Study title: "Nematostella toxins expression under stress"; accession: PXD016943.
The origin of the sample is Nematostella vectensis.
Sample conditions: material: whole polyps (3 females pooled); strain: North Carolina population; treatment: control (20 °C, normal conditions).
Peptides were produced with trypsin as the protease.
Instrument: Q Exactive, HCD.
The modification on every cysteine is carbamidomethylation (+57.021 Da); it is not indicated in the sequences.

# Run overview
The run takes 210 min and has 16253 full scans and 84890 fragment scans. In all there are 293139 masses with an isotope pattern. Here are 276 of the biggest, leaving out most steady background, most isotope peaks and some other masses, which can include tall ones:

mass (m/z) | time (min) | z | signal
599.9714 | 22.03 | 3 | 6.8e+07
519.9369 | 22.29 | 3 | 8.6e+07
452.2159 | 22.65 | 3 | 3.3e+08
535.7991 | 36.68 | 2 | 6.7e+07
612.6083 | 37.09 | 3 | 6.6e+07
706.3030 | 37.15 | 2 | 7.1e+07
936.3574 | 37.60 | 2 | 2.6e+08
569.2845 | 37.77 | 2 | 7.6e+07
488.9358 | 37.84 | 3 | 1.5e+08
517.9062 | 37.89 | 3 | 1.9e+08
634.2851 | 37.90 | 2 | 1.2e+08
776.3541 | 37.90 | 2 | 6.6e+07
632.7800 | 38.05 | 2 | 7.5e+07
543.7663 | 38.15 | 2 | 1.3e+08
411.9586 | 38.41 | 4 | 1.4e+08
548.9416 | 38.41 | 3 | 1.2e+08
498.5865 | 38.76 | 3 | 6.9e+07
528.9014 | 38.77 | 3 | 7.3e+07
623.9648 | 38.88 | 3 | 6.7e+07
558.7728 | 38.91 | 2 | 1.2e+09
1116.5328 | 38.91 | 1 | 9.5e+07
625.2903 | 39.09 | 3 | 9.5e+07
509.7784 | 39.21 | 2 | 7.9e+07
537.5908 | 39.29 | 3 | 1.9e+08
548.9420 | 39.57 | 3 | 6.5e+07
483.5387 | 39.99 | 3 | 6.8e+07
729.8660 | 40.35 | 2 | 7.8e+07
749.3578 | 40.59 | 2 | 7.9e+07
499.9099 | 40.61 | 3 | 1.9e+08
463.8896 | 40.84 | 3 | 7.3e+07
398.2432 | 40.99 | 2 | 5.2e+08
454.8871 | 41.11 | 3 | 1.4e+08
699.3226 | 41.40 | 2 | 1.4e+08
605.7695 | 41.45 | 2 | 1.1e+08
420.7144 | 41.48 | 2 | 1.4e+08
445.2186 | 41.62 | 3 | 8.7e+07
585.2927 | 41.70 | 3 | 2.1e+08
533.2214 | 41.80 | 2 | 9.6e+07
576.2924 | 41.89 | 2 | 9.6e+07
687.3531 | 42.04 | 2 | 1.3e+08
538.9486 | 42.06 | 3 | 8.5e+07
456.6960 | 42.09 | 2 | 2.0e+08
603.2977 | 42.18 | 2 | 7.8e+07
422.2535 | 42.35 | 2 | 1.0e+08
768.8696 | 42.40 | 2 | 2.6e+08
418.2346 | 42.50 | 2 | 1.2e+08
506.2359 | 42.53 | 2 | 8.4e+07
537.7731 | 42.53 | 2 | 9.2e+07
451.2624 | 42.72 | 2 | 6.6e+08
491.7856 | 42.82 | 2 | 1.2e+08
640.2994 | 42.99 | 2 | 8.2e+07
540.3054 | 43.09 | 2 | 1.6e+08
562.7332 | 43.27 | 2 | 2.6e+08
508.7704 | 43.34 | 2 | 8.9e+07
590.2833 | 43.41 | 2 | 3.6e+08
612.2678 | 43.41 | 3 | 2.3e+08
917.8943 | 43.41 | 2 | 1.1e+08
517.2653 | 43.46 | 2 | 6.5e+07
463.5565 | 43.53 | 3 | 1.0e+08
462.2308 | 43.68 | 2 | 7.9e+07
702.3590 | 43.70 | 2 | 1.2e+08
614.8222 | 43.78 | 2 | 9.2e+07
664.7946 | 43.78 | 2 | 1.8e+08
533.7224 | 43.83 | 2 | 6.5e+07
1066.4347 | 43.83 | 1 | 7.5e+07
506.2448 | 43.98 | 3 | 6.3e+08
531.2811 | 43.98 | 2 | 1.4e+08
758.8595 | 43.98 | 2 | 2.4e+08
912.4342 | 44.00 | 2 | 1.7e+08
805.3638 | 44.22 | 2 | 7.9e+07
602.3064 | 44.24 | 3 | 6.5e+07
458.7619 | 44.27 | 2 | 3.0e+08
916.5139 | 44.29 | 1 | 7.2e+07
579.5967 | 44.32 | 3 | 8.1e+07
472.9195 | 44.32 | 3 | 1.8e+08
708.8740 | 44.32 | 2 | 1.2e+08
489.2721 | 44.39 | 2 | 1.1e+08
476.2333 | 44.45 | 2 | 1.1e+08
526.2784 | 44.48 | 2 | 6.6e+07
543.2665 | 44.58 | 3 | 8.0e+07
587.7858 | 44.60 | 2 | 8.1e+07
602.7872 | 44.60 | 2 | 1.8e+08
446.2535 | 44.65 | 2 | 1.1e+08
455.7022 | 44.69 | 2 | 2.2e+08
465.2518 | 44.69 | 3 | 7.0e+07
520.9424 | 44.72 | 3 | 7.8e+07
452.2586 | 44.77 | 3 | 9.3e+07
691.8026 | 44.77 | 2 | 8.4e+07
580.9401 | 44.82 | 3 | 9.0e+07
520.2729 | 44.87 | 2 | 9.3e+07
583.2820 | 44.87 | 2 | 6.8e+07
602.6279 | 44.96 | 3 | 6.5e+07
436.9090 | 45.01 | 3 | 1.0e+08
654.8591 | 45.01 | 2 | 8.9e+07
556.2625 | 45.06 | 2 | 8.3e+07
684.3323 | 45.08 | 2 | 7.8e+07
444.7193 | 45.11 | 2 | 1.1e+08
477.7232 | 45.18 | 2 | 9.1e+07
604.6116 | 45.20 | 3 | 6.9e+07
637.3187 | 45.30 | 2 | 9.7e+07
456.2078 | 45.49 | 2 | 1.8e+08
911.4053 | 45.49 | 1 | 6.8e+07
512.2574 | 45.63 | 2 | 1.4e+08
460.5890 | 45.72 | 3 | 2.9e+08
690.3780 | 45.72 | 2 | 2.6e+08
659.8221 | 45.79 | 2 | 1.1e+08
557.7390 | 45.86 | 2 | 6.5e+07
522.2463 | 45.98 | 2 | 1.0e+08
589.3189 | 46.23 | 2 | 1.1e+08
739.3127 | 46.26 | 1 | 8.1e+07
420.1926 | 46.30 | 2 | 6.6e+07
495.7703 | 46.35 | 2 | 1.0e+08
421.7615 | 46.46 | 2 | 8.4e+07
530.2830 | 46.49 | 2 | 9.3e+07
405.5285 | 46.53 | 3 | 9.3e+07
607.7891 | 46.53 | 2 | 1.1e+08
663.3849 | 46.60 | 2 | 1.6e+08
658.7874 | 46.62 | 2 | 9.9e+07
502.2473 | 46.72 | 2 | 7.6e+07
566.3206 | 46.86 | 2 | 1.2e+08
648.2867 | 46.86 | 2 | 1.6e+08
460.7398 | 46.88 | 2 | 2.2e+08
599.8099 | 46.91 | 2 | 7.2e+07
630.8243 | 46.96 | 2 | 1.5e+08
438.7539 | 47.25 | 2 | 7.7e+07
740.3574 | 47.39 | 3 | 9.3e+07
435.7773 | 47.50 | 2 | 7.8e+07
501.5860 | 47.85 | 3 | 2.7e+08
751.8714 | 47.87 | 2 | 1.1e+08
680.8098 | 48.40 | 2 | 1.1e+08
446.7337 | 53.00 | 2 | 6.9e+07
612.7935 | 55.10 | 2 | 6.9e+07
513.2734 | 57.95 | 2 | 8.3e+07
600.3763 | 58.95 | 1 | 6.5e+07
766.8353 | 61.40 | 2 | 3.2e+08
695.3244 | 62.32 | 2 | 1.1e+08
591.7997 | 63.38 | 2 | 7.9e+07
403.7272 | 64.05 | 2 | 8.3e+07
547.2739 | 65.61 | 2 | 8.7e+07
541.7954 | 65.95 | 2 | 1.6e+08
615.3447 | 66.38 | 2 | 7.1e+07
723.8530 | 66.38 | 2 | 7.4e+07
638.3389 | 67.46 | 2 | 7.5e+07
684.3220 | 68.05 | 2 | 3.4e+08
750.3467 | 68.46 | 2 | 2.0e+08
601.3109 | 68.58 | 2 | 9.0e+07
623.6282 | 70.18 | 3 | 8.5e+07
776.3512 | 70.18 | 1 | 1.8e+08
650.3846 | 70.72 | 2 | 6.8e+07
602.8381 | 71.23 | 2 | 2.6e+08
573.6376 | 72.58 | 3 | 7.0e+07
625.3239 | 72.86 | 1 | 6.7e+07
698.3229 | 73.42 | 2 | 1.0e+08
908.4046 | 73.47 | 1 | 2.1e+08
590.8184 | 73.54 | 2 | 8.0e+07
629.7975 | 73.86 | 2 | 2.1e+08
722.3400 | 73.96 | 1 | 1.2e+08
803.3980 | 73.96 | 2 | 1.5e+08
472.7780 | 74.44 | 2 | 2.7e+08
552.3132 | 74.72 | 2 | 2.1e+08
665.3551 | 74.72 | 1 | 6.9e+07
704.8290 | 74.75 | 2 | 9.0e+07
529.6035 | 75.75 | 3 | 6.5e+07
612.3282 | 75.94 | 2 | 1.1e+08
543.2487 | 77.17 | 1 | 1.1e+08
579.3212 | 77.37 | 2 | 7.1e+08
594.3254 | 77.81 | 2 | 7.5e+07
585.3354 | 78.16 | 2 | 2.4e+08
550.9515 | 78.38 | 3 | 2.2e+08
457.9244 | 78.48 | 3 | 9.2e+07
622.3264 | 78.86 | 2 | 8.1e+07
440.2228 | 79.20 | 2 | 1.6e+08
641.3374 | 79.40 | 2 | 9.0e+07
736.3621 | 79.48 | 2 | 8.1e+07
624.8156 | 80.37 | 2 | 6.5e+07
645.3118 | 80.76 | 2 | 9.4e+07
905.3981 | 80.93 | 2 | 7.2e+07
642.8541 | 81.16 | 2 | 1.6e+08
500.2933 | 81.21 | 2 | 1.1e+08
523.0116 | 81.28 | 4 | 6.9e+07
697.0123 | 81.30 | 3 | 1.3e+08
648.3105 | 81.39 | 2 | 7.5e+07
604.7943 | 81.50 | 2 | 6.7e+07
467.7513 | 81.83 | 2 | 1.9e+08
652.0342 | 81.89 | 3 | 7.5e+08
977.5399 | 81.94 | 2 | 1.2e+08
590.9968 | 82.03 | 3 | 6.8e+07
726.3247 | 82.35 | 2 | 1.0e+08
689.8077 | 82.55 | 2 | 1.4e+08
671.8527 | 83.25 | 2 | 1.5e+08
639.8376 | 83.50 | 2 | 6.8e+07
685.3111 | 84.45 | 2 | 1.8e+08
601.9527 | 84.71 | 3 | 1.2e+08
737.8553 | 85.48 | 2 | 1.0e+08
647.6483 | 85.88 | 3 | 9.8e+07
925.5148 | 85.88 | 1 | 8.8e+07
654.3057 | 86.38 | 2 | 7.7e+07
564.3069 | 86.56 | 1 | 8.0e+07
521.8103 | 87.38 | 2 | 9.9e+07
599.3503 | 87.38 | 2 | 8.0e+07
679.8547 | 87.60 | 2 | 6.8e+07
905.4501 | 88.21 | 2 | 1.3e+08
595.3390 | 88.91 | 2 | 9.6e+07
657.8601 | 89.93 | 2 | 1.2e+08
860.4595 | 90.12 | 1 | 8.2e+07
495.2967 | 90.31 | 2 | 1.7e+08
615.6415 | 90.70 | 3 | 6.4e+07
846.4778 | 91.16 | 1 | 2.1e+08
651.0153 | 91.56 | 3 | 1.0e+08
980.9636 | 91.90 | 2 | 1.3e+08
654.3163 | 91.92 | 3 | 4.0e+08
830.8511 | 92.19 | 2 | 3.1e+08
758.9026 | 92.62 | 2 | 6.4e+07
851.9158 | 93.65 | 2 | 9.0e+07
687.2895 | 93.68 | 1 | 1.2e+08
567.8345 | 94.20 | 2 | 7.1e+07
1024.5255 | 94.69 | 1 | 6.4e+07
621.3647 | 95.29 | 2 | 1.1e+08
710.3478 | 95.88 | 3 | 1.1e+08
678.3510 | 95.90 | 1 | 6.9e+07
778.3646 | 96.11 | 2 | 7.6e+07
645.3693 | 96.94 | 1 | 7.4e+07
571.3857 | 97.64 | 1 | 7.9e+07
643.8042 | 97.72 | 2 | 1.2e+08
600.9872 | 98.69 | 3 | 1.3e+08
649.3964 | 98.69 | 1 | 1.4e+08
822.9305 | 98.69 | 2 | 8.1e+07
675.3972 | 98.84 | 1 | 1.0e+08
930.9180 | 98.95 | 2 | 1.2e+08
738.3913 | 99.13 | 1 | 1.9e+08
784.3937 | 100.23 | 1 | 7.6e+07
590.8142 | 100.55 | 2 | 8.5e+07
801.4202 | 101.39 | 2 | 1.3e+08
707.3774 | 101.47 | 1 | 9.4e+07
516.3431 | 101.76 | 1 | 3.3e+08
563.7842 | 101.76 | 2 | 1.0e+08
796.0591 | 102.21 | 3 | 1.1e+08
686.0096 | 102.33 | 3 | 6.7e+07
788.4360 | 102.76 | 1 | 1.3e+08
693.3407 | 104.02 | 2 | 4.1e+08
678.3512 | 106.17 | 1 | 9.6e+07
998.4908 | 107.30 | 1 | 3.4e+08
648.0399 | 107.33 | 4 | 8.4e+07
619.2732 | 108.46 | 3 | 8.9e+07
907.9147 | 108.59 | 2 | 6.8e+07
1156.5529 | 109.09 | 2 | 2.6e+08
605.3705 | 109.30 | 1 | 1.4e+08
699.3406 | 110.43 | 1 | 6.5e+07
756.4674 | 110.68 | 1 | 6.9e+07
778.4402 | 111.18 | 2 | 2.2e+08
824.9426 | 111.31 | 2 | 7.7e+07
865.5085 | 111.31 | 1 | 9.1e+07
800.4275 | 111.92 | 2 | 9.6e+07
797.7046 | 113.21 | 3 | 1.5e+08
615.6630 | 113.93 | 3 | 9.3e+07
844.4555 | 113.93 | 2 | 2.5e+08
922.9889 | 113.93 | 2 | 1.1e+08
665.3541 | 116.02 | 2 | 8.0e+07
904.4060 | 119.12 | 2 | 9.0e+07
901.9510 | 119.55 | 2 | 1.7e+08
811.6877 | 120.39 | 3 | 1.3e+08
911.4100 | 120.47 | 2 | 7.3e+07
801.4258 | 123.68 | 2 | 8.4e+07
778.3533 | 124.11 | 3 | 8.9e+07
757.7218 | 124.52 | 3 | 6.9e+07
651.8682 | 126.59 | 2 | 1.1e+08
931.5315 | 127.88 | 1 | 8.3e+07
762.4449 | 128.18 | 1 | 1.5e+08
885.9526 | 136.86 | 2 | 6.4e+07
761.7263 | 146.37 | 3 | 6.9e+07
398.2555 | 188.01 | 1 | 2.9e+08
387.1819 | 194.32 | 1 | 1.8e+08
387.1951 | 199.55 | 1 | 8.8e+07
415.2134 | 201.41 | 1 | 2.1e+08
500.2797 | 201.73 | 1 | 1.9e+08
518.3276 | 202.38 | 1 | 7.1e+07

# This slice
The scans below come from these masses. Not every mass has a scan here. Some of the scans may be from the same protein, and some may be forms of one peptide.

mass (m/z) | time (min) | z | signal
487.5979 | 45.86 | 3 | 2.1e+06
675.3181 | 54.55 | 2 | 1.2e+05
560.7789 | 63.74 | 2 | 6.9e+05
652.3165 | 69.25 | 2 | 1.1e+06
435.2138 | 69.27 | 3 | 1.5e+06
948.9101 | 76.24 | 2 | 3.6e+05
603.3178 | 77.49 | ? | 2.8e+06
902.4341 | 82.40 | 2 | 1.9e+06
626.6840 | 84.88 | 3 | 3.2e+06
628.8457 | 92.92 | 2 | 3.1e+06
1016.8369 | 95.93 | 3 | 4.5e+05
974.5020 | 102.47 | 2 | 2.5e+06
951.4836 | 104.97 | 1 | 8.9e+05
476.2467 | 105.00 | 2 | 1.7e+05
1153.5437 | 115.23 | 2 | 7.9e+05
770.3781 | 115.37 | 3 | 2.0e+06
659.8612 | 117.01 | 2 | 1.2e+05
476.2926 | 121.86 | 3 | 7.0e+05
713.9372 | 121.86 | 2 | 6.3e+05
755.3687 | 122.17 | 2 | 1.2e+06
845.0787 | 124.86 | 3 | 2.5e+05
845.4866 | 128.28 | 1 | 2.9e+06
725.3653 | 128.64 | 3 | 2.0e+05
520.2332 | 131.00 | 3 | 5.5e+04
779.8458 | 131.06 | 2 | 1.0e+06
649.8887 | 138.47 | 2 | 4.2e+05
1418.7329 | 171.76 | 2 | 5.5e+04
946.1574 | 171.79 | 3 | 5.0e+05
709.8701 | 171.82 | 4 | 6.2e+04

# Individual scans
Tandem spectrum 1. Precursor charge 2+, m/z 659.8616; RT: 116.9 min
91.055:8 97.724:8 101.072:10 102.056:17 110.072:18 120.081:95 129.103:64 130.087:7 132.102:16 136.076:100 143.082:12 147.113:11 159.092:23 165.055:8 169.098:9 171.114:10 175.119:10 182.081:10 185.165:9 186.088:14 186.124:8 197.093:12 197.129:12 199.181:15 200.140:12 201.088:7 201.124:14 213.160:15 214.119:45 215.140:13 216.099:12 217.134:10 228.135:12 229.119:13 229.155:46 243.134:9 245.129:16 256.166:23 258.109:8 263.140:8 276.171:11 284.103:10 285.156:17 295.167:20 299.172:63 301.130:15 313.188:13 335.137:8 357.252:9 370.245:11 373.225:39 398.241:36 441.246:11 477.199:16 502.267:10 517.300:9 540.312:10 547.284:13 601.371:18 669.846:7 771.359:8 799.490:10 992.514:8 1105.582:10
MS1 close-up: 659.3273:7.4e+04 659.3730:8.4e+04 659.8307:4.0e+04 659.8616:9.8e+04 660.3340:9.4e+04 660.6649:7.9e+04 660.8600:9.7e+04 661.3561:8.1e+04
Best match: VNIDFEPFKPI, very strong, 99%
Ions assigned:
102.056,imm(E)
120.081,imm(F)
132.102,y1
186.124,a2
197.093,b2-NH3
214.119,b2
229.155,y2
357.252,y3
373.225,int. PFK
502.267,int. EPFK
601.371,y5
992.514,y8
1105.582,y9

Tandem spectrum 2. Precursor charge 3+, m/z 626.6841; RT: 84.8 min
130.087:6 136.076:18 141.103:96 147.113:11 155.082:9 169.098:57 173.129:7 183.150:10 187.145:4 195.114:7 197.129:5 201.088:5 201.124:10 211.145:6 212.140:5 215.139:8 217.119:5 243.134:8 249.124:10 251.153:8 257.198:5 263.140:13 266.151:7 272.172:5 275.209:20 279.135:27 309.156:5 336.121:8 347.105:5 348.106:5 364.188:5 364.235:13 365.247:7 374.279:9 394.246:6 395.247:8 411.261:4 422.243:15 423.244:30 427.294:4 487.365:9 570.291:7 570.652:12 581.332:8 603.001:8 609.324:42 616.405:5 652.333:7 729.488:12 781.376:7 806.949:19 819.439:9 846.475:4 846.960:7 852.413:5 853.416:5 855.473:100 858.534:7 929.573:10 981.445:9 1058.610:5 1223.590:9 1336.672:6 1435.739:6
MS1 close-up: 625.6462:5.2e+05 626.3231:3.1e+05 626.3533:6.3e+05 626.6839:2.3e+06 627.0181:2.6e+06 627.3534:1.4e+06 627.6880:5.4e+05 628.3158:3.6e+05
Best match: APPPLTNEEAELELVKK, very strong, 99%
Ions assigned:
130.087,y1-NH3
141.103,a2
147.113,y1
169.098,b2
183.150,int. PL-CO
187.145,int. LT-CO
195.114,int. PP
197.129,int. LT-H2O
201.088,int. EA
211.145,int. PL
215.139,int. LT
243.134,int. EL
257.198,y2-H2O
266.151,b3
275.209,y2
365.247,y6^2
374.279,y3
487.365,y4
570.652,y15^3
603.001,y16^3
616.405,y5
652.333,int. PPLTNE
729.488,y6
806.949,y14^2
846.475,y15-H2O^2
846.960,y15-NH3^2
855.473,y15^2
858.534,y7
929.573,y8
1058.610,y9

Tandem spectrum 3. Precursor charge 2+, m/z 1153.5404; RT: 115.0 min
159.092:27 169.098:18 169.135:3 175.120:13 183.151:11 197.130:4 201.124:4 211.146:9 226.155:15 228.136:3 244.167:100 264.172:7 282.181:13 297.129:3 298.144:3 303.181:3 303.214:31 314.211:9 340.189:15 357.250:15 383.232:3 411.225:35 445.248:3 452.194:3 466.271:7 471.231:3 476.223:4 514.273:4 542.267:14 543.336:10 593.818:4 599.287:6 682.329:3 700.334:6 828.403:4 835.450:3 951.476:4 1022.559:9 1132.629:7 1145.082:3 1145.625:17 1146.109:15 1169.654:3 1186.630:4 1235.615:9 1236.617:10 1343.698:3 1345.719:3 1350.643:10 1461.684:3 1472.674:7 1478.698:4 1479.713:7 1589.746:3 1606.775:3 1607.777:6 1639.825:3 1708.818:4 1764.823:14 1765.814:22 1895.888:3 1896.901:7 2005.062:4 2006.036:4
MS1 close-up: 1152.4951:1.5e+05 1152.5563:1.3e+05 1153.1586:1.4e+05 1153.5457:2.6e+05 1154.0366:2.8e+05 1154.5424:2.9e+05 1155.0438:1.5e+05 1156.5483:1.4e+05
Best match: APIEMGTQQDGDIDYEWLPK, very strong, 99%
Ions assigned:
159.092,imm(W)
169.098,b2
183.151,int. PI-CO
211.146,int. PI
226.155,y2-H2O
244.167,y2
264.172,b3-H2O
282.181,b3
340.189,int. PIE
357.250,y3
383.232,a4
411.225,b4
471.231,int. PIEM
514.273,a5
542.267,b5
543.336,y4
599.287,b6
682.329,b7-H2O
700.334,b7
828.403,b8
835.450,y6
1235.615,y10
1236.617,y10 M+1
1350.643,y11
1461.684,y12-NH3
1478.698,y12
1589.746,y13-NH3
1606.775,y13
1764.823,y15
1765.814,y15 M+1
1895.888,y16

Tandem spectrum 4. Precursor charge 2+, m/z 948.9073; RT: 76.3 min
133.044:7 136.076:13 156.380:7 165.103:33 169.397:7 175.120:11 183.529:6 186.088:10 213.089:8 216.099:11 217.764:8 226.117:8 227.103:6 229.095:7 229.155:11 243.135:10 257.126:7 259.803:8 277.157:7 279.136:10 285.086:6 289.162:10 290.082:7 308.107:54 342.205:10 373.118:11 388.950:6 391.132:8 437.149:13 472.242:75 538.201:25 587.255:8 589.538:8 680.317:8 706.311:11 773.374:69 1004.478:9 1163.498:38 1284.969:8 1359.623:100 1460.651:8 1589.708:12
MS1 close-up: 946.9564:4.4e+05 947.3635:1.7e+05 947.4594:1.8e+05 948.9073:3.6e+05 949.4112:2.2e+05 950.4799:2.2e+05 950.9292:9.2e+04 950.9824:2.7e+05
Best match: FCETPVCTEPCLNGGR, strong, 90%
Ions assigned:
133.044,imm(C(cam))
175.120,y1
227.103,int. EP
229.095,int. NGG
289.162,y3
290.082,int. CE
308.107,b2
373.118,int. CET-H2O
391.132,int. CET
437.149,b3
538.201,b4
680.317,y12^2
773.374,y7
1163.498,y10
1359.623,y12
1460.651,y13
1589.708,y14

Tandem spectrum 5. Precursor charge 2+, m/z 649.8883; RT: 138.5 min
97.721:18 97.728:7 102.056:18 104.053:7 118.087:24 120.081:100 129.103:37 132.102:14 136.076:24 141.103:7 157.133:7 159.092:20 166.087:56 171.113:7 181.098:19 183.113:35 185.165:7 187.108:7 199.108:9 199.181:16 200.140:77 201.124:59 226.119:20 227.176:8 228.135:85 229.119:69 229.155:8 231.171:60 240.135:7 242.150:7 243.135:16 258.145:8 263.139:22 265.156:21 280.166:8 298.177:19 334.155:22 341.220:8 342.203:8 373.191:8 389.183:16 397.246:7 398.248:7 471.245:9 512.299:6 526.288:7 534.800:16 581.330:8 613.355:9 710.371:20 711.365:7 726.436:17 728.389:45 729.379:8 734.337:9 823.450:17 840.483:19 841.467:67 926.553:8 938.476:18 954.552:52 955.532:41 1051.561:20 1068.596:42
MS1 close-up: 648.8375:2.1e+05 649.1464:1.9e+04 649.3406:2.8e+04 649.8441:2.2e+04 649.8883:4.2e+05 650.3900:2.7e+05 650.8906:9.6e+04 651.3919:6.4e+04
Best match: LDLEKEIINLV, very strong, 99%
Ions assigned:
102.056,imm(E)
118.087,y1
201.124,a2
229.119,b2
231.171,y2
341.220,int. IIN
342.203,b3
471.245,b4
526.288,b9-NH3^2
534.800,b9^2
581.330,b5-H2O
710.371,b6-H2O
728.389,b6
823.450,b7-H2O
841.467,b7
926.553,a8
954.552,b8
1051.561,b9-NH3
1068.596,b9

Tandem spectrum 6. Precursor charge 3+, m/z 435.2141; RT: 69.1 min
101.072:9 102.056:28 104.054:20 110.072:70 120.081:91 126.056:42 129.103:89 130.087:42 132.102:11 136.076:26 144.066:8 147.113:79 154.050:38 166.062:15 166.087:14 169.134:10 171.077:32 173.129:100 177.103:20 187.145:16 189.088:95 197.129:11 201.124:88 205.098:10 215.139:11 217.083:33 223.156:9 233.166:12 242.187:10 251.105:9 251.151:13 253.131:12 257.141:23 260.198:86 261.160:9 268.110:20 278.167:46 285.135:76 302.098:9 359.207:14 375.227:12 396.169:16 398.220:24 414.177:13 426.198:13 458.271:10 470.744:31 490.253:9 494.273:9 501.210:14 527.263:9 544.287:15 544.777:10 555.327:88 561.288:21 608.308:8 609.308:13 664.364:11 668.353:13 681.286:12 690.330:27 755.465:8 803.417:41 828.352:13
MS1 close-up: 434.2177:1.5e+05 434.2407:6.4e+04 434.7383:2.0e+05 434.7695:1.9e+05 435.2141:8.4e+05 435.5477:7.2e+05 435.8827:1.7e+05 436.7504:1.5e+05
Best match: SEFHIEADDLK, very strong, 99%
Ions assigned:
102.056,imm(E)
110.072,imm(H)
120.081,imm(F)
129.103,y1-H2O
130.087,y1-NH3
147.113,y1
189.088,a2
217.083,b2
242.187,y2-H2O
251.105,b4^2
260.198,y2
302.098,int. ADD
375.227,y3
396.169,int. EFH-H2O
398.220,int. FHI
414.177,int. EFH
470.744,y8^2
490.253,y4
501.210,b4
527.263,int. EFHI
561.288,y5
690.330,y6
803.417,y7

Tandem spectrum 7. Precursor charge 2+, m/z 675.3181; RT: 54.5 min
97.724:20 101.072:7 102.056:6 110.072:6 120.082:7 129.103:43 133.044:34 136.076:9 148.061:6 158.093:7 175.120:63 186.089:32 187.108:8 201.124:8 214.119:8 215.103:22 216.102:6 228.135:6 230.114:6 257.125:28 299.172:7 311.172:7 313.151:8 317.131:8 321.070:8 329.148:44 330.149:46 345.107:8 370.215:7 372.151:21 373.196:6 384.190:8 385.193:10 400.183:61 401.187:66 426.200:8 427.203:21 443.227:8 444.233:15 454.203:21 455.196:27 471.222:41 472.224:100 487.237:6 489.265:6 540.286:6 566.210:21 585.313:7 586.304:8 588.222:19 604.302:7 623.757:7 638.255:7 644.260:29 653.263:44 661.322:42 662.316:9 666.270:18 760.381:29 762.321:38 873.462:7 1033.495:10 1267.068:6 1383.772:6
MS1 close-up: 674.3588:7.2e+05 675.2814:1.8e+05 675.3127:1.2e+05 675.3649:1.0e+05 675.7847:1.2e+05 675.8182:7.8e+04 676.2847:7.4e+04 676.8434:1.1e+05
Best match: GVCCLVGDNEVK, strong, 90%
Ions assigned:
102.056,imm(E)
129.103,a2
133.044,imm(C(cam))
317.131,b3
489.265,y4
604.302,y5
661.322,y6
760.381,y7
873.462,y8
1033.495,y9

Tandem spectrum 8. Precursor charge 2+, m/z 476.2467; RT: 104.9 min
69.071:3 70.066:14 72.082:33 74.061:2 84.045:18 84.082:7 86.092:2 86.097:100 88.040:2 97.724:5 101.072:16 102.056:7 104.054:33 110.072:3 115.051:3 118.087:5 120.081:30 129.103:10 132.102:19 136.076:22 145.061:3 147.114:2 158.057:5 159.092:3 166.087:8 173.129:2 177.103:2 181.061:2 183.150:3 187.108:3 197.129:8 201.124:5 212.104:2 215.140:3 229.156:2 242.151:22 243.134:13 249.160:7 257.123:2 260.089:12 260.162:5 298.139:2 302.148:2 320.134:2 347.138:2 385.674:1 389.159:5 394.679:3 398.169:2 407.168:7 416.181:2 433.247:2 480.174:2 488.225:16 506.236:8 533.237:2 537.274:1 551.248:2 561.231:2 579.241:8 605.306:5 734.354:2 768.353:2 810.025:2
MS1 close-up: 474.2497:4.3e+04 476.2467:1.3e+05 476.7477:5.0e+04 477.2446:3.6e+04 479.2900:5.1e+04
Best match: SGDVGYIQL, very strong, 99%
Ions assigned:
72.082,imm(V)
84.045,imm(Q-NH3)
86.097,imm(L/I)
88.040,imm(D)
101.072,imm(Q)
132.102,y1
136.076,imm(Y)
145.061,b2
242.151,y2-H2O
243.134,y2-NH3
260.089,b3
260.162,y2
398.169,b5-H2O
416.181,b5
433.247,int. VGYI
551.248,a6
561.231,b6-H2O
579.241,b6

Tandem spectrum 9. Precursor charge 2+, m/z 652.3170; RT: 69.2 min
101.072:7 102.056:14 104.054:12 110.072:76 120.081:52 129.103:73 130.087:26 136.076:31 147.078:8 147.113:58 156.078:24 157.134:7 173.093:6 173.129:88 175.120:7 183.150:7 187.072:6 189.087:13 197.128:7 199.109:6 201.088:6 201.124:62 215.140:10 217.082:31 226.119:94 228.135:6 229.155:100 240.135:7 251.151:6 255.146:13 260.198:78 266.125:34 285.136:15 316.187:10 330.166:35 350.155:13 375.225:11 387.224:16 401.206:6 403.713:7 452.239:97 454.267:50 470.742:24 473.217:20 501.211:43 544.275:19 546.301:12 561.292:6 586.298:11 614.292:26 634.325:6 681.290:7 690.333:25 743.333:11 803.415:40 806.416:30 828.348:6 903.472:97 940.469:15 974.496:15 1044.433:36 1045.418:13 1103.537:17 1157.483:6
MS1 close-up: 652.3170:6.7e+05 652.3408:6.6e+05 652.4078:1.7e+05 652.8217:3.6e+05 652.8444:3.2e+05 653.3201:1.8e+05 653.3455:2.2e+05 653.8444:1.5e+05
The same neutral mass as scan 6, at another charge and at about the same time. The peaks in common include scan 6's b4, y1, y2, y3, y5, y6, y7 and y8^2.
Best match: SEFHIEADDLK, very strong, 99%
Ions assigned:
102.056,imm(E)
110.072,imm(H)
120.081,imm(F)
129.103,y1-H2O
130.087,y1-NH3
147.113,y1
189.087,a2
217.082,b2
260.198,y2
375.225,y3
470.742,y8^2
473.217,a4
501.211,b4
544.275,y9^2
561.292,y5
586.298,a5
614.292,b5
690.333,y6
743.333,b6
803.415,y7
940.469,y8
1044.433,b9

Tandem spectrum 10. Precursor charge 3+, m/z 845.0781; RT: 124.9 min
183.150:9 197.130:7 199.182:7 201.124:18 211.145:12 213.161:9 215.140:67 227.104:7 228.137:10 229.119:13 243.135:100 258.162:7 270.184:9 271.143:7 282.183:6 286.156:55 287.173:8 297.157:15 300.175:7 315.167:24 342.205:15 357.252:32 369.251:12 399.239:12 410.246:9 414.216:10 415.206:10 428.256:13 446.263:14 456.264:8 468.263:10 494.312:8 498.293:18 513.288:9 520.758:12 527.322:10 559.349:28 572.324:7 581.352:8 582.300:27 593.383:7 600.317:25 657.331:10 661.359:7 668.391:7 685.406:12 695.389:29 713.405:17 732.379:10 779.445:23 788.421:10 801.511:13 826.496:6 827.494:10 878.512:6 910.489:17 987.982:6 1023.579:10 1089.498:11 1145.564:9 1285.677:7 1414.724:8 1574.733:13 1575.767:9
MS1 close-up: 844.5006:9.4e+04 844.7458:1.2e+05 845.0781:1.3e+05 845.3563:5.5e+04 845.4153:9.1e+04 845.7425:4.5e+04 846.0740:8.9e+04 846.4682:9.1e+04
Best match: IEISDASELCEDFLMGEVHPIK isolated at M+1, very strong, 99%
Ions assigned:
215.140,a2
243.135,b2
357.252,y3
494.312,y4
593.383,y5
779.445,y7
910.489,y8
987.982,y17^2
1023.579,y9
1145.564,y20^2
1285.677,y11
1414.724,y12
1574.733,y13

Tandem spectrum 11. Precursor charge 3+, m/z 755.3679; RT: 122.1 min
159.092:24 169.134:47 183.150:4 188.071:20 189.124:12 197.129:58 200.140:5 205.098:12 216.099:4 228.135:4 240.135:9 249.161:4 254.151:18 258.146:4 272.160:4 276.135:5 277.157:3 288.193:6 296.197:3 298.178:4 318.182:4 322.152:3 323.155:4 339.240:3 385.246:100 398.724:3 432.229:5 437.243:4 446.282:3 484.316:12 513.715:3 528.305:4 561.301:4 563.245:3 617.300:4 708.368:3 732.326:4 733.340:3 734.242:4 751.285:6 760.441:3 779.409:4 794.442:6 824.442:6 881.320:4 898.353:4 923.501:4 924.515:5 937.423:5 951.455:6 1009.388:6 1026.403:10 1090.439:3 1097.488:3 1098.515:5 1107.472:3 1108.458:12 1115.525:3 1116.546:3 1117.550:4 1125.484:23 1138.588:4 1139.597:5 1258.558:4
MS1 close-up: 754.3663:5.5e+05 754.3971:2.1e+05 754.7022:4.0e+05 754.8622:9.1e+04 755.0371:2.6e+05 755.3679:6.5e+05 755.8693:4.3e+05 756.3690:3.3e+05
Best match: unassigned

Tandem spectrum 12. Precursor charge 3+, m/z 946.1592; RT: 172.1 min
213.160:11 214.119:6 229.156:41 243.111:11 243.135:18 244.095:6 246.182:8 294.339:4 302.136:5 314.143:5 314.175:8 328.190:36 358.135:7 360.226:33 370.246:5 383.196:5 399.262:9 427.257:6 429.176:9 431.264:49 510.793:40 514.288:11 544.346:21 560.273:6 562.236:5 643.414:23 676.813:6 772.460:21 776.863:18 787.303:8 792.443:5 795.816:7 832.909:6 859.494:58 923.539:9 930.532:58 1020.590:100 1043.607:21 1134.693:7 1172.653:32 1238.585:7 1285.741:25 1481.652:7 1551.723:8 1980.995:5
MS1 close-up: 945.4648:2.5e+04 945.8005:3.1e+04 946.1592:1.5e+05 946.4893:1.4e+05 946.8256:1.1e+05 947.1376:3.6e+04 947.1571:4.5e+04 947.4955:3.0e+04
Best match: LVDVSYGGENGFNQAIELASEVLANVK, very strong, 99%
Ions assigned:
213.160,b2
214.119,int. NV
229.156,y2-NH3
243.111,int. NQ
243.135,int. IE
244.095,int. EN
246.182,y2
302.136,int. DVS
328.190,b3
358.135,int. GGEN
360.226,y3
399.262,a4
427.257,b4
431.264,y4
514.288,b5
544.346,y5
643.414,y6
772.460,y7
859.494,y8
930.532,y9
1043.607,y10
1172.653,y11
1238.585,b12
1285.741,y12
1551.723,b15

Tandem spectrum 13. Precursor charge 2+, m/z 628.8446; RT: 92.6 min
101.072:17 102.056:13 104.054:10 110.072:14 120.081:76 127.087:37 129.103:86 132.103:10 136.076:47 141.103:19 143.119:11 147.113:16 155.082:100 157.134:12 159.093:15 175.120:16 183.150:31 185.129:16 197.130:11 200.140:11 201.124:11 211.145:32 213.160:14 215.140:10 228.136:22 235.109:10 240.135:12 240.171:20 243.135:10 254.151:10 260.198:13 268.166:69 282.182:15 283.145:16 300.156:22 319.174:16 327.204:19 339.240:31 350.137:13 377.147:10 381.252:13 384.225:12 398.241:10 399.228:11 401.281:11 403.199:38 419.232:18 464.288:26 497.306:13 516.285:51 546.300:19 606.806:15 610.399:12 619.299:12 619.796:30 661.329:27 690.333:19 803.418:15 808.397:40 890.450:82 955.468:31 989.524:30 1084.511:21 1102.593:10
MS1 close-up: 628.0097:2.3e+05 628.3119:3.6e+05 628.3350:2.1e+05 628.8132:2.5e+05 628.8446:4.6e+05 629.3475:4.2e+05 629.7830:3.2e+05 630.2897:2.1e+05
Best match: GPLVSLAEDDLK, very strong, 99%
Ions assigned:
102.056,imm(E)
127.087,a2
129.103,y1-H2O
147.113,y1
155.082,b2
240.171,a3
260.198,y2
268.166,b3
619.299,y5
690.333,y6
803.418,y7
890.450,y8
989.524,y9
1102.593,y10

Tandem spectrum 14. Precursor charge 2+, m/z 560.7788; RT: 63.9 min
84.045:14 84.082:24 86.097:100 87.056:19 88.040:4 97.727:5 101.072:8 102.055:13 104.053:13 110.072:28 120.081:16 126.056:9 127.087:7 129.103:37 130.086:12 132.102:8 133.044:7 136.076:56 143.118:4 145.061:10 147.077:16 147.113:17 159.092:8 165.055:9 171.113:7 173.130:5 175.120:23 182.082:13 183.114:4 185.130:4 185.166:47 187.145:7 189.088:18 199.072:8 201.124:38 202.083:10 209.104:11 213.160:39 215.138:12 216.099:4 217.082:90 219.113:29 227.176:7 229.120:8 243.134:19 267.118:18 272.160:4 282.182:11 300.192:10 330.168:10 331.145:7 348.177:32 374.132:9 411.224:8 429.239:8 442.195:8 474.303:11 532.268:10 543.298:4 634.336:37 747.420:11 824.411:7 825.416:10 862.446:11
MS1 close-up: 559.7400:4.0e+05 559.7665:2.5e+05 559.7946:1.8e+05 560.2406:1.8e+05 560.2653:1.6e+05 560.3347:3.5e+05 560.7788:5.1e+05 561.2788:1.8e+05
Best match: SGNDLCSVIR, very strong, 99%
Ions assigned:
86.097,imm(L/I)
87.056,imm(N)
88.040,imm(D)
133.044,imm(C(cam))
145.061,b2
175.120,y1
374.132,b4
474.303,y4
634.336,y5
747.420,y6
862.446,y7

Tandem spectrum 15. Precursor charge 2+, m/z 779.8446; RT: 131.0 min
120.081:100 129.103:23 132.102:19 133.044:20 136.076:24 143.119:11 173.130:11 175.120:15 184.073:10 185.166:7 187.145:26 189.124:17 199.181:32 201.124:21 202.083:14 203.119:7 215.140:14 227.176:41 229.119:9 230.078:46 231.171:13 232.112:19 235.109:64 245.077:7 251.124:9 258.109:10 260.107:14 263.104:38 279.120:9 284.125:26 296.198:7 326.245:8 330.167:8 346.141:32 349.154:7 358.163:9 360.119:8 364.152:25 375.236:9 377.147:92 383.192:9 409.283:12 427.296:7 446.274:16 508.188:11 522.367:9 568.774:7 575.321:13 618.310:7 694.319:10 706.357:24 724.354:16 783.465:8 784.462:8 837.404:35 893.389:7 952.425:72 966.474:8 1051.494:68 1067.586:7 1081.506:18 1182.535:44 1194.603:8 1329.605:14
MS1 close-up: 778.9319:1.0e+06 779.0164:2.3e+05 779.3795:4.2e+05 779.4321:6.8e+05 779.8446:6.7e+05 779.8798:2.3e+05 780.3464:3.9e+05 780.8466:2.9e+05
Best match: NDFMVDMMEASLR, very strong, 99%
Ions assigned:
120.081,imm(F)
173.130,int. SL-CO
175.120,y1
201.124,int. SL
202.083,a2
230.078,b2
235.109,int. DF-CO
263.104,int. DF
349.154,a3
360.119,b3-NH3
375.236,y3
377.147,b3
446.274,y4
508.188,b4
575.321,y5
706.357,y6
837.404,y7
952.425,y8
1051.494,y9
1182.535,y10
1329.605,y11

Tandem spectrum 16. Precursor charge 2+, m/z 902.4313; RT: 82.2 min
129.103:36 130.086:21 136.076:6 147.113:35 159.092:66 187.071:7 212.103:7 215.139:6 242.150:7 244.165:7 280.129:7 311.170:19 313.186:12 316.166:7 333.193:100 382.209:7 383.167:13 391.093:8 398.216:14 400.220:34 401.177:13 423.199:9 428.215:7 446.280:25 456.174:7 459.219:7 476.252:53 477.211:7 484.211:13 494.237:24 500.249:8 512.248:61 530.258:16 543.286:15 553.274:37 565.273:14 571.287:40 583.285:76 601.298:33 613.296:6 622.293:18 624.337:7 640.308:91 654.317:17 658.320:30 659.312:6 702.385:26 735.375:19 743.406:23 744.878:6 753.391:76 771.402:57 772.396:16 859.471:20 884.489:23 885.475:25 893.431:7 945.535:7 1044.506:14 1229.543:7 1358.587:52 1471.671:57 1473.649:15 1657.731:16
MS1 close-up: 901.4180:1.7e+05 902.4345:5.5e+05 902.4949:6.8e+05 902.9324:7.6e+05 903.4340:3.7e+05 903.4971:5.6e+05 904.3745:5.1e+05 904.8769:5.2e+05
Best match: [+42.0106]-SGEGTEAADRNVEIWK, strong, 90%
Ions assigned:
129.103,y1-H2O
130.086,y1-NH3
147.113,y1
159.092,imm(W)
187.071,b2
316.166,y2-NH3
333.193,y2
446.280,y3
456.174,b5-H2O
744.878,y13^2
771.402,y6-NH3
893.431,parent-H2O^2
1229.543,b12
1358.587,b13
1471.671,b14

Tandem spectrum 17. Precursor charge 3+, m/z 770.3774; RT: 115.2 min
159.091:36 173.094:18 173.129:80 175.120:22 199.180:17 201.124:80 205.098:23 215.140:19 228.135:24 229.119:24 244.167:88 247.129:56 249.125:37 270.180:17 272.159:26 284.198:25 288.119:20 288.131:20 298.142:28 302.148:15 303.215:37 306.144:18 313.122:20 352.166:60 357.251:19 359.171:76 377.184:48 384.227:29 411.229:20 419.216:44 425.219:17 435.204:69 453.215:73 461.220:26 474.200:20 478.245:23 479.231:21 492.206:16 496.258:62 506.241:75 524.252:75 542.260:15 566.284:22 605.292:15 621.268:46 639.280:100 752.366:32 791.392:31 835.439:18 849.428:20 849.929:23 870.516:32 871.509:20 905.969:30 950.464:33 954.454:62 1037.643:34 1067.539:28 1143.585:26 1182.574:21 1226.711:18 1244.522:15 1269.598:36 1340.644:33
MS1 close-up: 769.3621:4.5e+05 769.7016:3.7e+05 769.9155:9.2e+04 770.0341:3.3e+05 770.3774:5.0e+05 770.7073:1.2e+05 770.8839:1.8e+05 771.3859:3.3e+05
Best match: APIEMGTQQDGDIDYEWLPK isolated at M+3, moderate, 75%; alternatively something unlisted, very weak, 25%
Ions assigned:
159.091,imm(W)
244.167,y2
357.251,y3
411.229,b4
524.252,b5-H2O
835.439,y6
950.464,y7

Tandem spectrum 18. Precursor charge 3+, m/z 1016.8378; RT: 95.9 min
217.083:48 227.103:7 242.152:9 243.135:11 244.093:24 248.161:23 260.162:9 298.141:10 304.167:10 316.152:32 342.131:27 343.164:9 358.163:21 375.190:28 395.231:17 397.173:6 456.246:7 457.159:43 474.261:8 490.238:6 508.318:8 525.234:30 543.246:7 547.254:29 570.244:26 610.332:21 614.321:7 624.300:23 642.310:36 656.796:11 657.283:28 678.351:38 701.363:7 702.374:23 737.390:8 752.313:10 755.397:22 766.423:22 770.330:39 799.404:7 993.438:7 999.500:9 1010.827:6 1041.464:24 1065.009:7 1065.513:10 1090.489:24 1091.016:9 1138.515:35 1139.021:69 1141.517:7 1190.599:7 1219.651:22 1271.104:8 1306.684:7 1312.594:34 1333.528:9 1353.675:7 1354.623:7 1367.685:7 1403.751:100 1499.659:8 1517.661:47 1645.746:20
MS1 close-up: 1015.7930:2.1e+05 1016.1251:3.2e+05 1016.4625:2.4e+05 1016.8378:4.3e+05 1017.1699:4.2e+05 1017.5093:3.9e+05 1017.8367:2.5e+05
Best match: SEVEEEEEKEDALKPSPDADTVILFTK, strong, 90%
Ions assigned:
217.083,b2
248.161,y2
298.141,b3-H2O
316.152,b3
358.163,int. EVE
395.231,y3
397.173,int. PSPD
508.318,y4
610.332,y11^2
702.374,y13^2
766.423,y14^2
1010.827,parent-H2O^3
1219.651,y11
1271.104,b23^2
1306.684,y12
1333.528,b11
1403.751,y13
1499.659,b13-H2O
1517.661,b13
1645.746,b14

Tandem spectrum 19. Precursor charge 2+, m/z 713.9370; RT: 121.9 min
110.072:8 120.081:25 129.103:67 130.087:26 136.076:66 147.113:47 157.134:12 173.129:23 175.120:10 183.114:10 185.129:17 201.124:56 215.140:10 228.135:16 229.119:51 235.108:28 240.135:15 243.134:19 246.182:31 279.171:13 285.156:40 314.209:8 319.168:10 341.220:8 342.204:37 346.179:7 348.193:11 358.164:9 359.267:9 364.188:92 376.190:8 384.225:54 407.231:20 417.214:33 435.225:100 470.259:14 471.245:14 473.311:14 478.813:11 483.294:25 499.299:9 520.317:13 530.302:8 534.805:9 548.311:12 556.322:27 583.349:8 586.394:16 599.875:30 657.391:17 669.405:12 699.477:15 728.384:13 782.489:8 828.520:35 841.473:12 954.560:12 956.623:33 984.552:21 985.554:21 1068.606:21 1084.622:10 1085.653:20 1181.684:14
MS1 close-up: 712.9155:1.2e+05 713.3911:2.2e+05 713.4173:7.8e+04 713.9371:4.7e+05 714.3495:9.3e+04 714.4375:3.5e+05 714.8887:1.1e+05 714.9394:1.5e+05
Relative to scan 5, the neutral mass is about 128.10 Da heavier. The peaks in common include that scan's b2, b3, b4, b6, b7, b8, b9 and b9^2. Shifted by that mass: that scan's y1 to 246.182 (y2 here), y2 to 359.267 (y3 here).
Best match: LDLEKEIINLVK, very strong, 99%
Ions assigned:
129.103,y1-H2O
130.087,y1-NH3
147.113,y1
201.124,a2
229.119,b2
246.182,y2
314.209,a3
341.220,int. IIN
342.204,b3
358.164,int. DLE
359.267,y3
471.245,b4
473.311,y4
478.813,y8^2
534.805,b9^2
586.394,y5
599.875,y10^2
657.391,y11^2
699.477,y6
728.384,b6
828.520,y7
841.473,b7
954.560,b8
956.623,y8
1068.606,b9
1085.653,y9
1181.684,b10

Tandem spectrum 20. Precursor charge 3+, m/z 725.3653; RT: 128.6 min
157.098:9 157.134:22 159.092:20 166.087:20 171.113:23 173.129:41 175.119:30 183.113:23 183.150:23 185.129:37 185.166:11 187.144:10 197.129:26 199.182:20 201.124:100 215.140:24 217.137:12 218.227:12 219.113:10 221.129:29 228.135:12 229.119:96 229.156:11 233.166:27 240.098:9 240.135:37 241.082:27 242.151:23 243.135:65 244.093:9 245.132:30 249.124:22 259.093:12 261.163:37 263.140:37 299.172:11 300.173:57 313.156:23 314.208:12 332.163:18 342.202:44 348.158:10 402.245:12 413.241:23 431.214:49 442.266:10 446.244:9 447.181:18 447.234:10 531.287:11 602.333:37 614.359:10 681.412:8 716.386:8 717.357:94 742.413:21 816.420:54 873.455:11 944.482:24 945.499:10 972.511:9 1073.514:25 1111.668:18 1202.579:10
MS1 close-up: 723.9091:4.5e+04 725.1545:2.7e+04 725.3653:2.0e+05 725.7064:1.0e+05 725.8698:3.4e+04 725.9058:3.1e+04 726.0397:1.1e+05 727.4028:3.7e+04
Best match: TVLQATQMVEEQVDAELNR, very strong, 99%
Ions assigned:
173.129,a2
175.119,y1
183.113,b2-H2O
201.124,b2
314.208,b3
402.245,y3
442.266,b4
531.287,y4
602.333,y5
614.359,b6
717.357,y6
742.413,b7
816.420,y7
873.455,b8
944.482,y8
972.511,b9
1073.514,y9
1202.579,y10

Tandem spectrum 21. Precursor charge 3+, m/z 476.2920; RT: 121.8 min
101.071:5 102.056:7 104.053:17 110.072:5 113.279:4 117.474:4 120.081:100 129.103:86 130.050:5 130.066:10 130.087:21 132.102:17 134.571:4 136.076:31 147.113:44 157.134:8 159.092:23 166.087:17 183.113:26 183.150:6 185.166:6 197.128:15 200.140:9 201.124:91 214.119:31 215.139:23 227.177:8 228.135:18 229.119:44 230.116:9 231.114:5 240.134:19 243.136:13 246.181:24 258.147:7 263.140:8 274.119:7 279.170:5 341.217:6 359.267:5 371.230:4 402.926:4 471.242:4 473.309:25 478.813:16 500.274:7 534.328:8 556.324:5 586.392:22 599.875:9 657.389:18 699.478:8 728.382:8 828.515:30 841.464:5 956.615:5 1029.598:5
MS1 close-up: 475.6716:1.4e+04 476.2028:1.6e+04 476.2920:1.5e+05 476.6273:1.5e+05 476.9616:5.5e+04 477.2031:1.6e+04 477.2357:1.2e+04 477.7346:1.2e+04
The same neutral mass as scan 19, in a different charge state and at about the same time. The peaks in common include that scan's y4, y5, y6, y7, y8, y8^2, y10^2 and y11^2.
Best match: LDLEKEIINLVK, very strong, 99%
Ions assigned:
102.056,imm(E)
129.103,y1-H2O
130.087,y1-NH3
147.113,y1
201.124,a2
229.119,b2
246.181,y2
341.217,int. IIN
359.267,y3
371.230,int. LEK
471.242,b4
473.309,y4
478.813,y8^2
500.274,int. LEKE
534.328,y9-H2O^2
586.392,y5
599.875,y10^2
657.389,y11^2
699.478,y6
728.382,b6
828.515,y7
841.464,b7
956.615,y8

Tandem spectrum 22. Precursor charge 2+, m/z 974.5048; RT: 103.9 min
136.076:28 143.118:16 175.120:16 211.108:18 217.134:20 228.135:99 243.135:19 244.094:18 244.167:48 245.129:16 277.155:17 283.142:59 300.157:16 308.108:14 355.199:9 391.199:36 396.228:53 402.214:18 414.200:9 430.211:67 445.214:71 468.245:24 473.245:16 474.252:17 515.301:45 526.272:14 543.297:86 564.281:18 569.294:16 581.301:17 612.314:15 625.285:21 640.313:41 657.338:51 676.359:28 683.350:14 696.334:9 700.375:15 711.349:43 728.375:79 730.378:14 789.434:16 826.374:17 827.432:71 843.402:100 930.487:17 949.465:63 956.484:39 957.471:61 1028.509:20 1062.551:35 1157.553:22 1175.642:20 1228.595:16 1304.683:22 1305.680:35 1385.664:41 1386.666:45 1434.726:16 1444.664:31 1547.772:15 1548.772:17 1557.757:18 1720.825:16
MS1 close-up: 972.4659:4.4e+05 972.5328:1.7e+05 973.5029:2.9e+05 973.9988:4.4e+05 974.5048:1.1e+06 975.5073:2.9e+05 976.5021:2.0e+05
Best match: VGIENEELICITTTEPK isolated at M+2, very strong, 99%
Ions assigned:
244.167,y2
355.199,y3-H2O
474.252,y4
625.285,b6-NH3
676.359,y6
789.434,y7
949.465,y8
1062.551,y9
1157.553,b10
1175.642,y10
1304.683,y11
1305.680,y11 M+1
1547.772,y13
1548.772,y13 M+1

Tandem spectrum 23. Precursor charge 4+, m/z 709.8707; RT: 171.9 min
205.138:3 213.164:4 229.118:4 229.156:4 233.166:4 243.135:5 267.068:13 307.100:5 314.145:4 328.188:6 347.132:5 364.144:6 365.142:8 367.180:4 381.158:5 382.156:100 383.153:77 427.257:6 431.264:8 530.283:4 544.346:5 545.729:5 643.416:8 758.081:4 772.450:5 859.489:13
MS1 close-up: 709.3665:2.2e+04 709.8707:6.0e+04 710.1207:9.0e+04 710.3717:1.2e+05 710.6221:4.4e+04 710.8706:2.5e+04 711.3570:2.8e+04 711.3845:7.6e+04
The same neutral mass as scan 12, at another charge and at about the same time. The peaks in common include that scan's b2, b3, b4, y4, y5, y6 and y8.
Best match: LVDVSYGGENGFNQAIELASEVLANVK, strong, 90%
Ions assigned:
213.164,b2
229.156,y2-NH3
328.188,b3
427.257,b4
431.264,y4
544.346,y5
643.416,y6
859.489,y8

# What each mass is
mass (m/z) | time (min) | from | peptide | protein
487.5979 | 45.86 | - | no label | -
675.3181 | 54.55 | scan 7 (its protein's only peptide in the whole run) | GVCCLVGDNEVK | Uncharacterized protein (A7T9U4) (rests on one peptide)
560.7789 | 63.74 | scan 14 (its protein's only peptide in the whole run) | SGNDLCSVIR | Serine/threonine kinase-like domain-containing protein STKLD1 (A7RZ36) (rests on one peptide)
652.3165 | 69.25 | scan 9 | SEFHIEADDLK | ADF-H domain-containing protein (A7RT59)
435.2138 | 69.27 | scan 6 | SEFHIEADDLK | ADF-H domain-containing protein (A7RT59)
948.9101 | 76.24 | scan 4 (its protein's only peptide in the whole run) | FCETPVCTEPCLNGGR | EGF-like domain-containing protein (A7SBY7) (rests on one peptide)
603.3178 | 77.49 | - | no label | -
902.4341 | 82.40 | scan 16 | [+42.0106]-SGEGTEAADRNVEIWK | Eukaryotic peptide chain release factor subunit 1 (A7S428)
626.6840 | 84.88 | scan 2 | APPPLTNEEAELELVKK | ADF-H domain-containing protein (A7RT59)
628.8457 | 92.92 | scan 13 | GPLVSLAEDDLK | ADF-H domain-containing protein (A7RT59)
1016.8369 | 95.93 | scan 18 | SEVEEEEEKEDALKPSPDADTVILFTK | Translocon-associated protein subunit alpha (A7RRI8)
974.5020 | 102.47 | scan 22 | VGIENEELICITTTEPK isolated at M+2 | ADF-H domain-containing protein (A7RT59)
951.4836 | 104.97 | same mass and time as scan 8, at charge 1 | SGDVGYIQL | ADF-H domain-containing protein (A7RT59)
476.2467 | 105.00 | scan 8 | SGDVGYIQL | ADF-H domain-containing protein (A7RT59)
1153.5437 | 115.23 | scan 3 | APIEMGTQQDGDIDYEWLPK | Translocon-associated protein subunit alpha (A7RRI8)
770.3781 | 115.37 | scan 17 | APIEMGTQQDGDIDYEWLPK isolated at M+3 (uncertain) | Translocon-associated protein subunit alpha (A7RRI8), if the peptide is right
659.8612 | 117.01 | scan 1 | VNIDFEPFKPI | Eukaryotic peptide chain release factor subunit 1 (A7S428)
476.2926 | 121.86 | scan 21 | LDLEKEIINLVK | ADF-H domain-containing protein (A7RT59)
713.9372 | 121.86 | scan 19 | LDLEKEIINLVK | ADF-H domain-containing protein (A7RT59)
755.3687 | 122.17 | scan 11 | no label | -
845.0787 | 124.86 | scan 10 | IEISDASELCEDFLMGEVHPIK isolated at M+1 | ADF-H domain-containing protein (A7RT59)
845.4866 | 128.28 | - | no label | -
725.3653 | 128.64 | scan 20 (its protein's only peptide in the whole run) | TVLQATQMVEEQVDAELNR | Phosducin domain-containing protein (A7SEK3) (rests on one peptide)
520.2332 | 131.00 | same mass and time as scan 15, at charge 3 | NDFMVDMMEASLR | Translocon-associated protein subunit alpha (A7RRI8)
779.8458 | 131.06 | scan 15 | NDFMVDMMEASLR | Translocon-associated protein subunit alpha (A7RRI8)
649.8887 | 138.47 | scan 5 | LDLEKEIINLV | ADF-H domain-containing protein (A7RT59)
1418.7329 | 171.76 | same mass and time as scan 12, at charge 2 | LVDVSYGGENGFNQAIELASEVLANVK | Eukaryotic peptide chain release factor subunit 1 (A7S428)
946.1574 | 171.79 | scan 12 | LVDVSYGGENGFNQAIELASEVLANVK | Eukaryotic peptide chain release factor subunit 1 (A7S428)
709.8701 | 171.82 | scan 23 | LVDVSYGGENGFNQAIELASEVLANVK | Eukaryotic peptide chain release factor subunit 1 (A7S428)

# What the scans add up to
- Scans 1, 12, 16 and 23: 3 peptides of Eukaryotic peptide chain release factor subunit 1 (NEMVEDRAFT_v1g185421, A7S428). These scans cover residues 2-17, 111-121 and 254-280 of its 438 residues.
- Scans 2, 5, 6, 8, 9, 10, 13, 19, 21 and 22: 8 peptides of ADF-H domain-containing protein (NEMVEDRAFT_v1g181605, A7RT59). These scans cover residues 30-46, 143-159, 196-204, 206-228, 279-290 and 297-318 of its 348 residues.
- Scans 3, 15 and 18: 3 peptides of Translocon-associated protein subunit alpha (NEMVEDRAFT_v1g90748, A7RRI8). These scans cover residues 68-94, 118-130 and 244-263 of its 291 residues. Scan 17 may belong here too.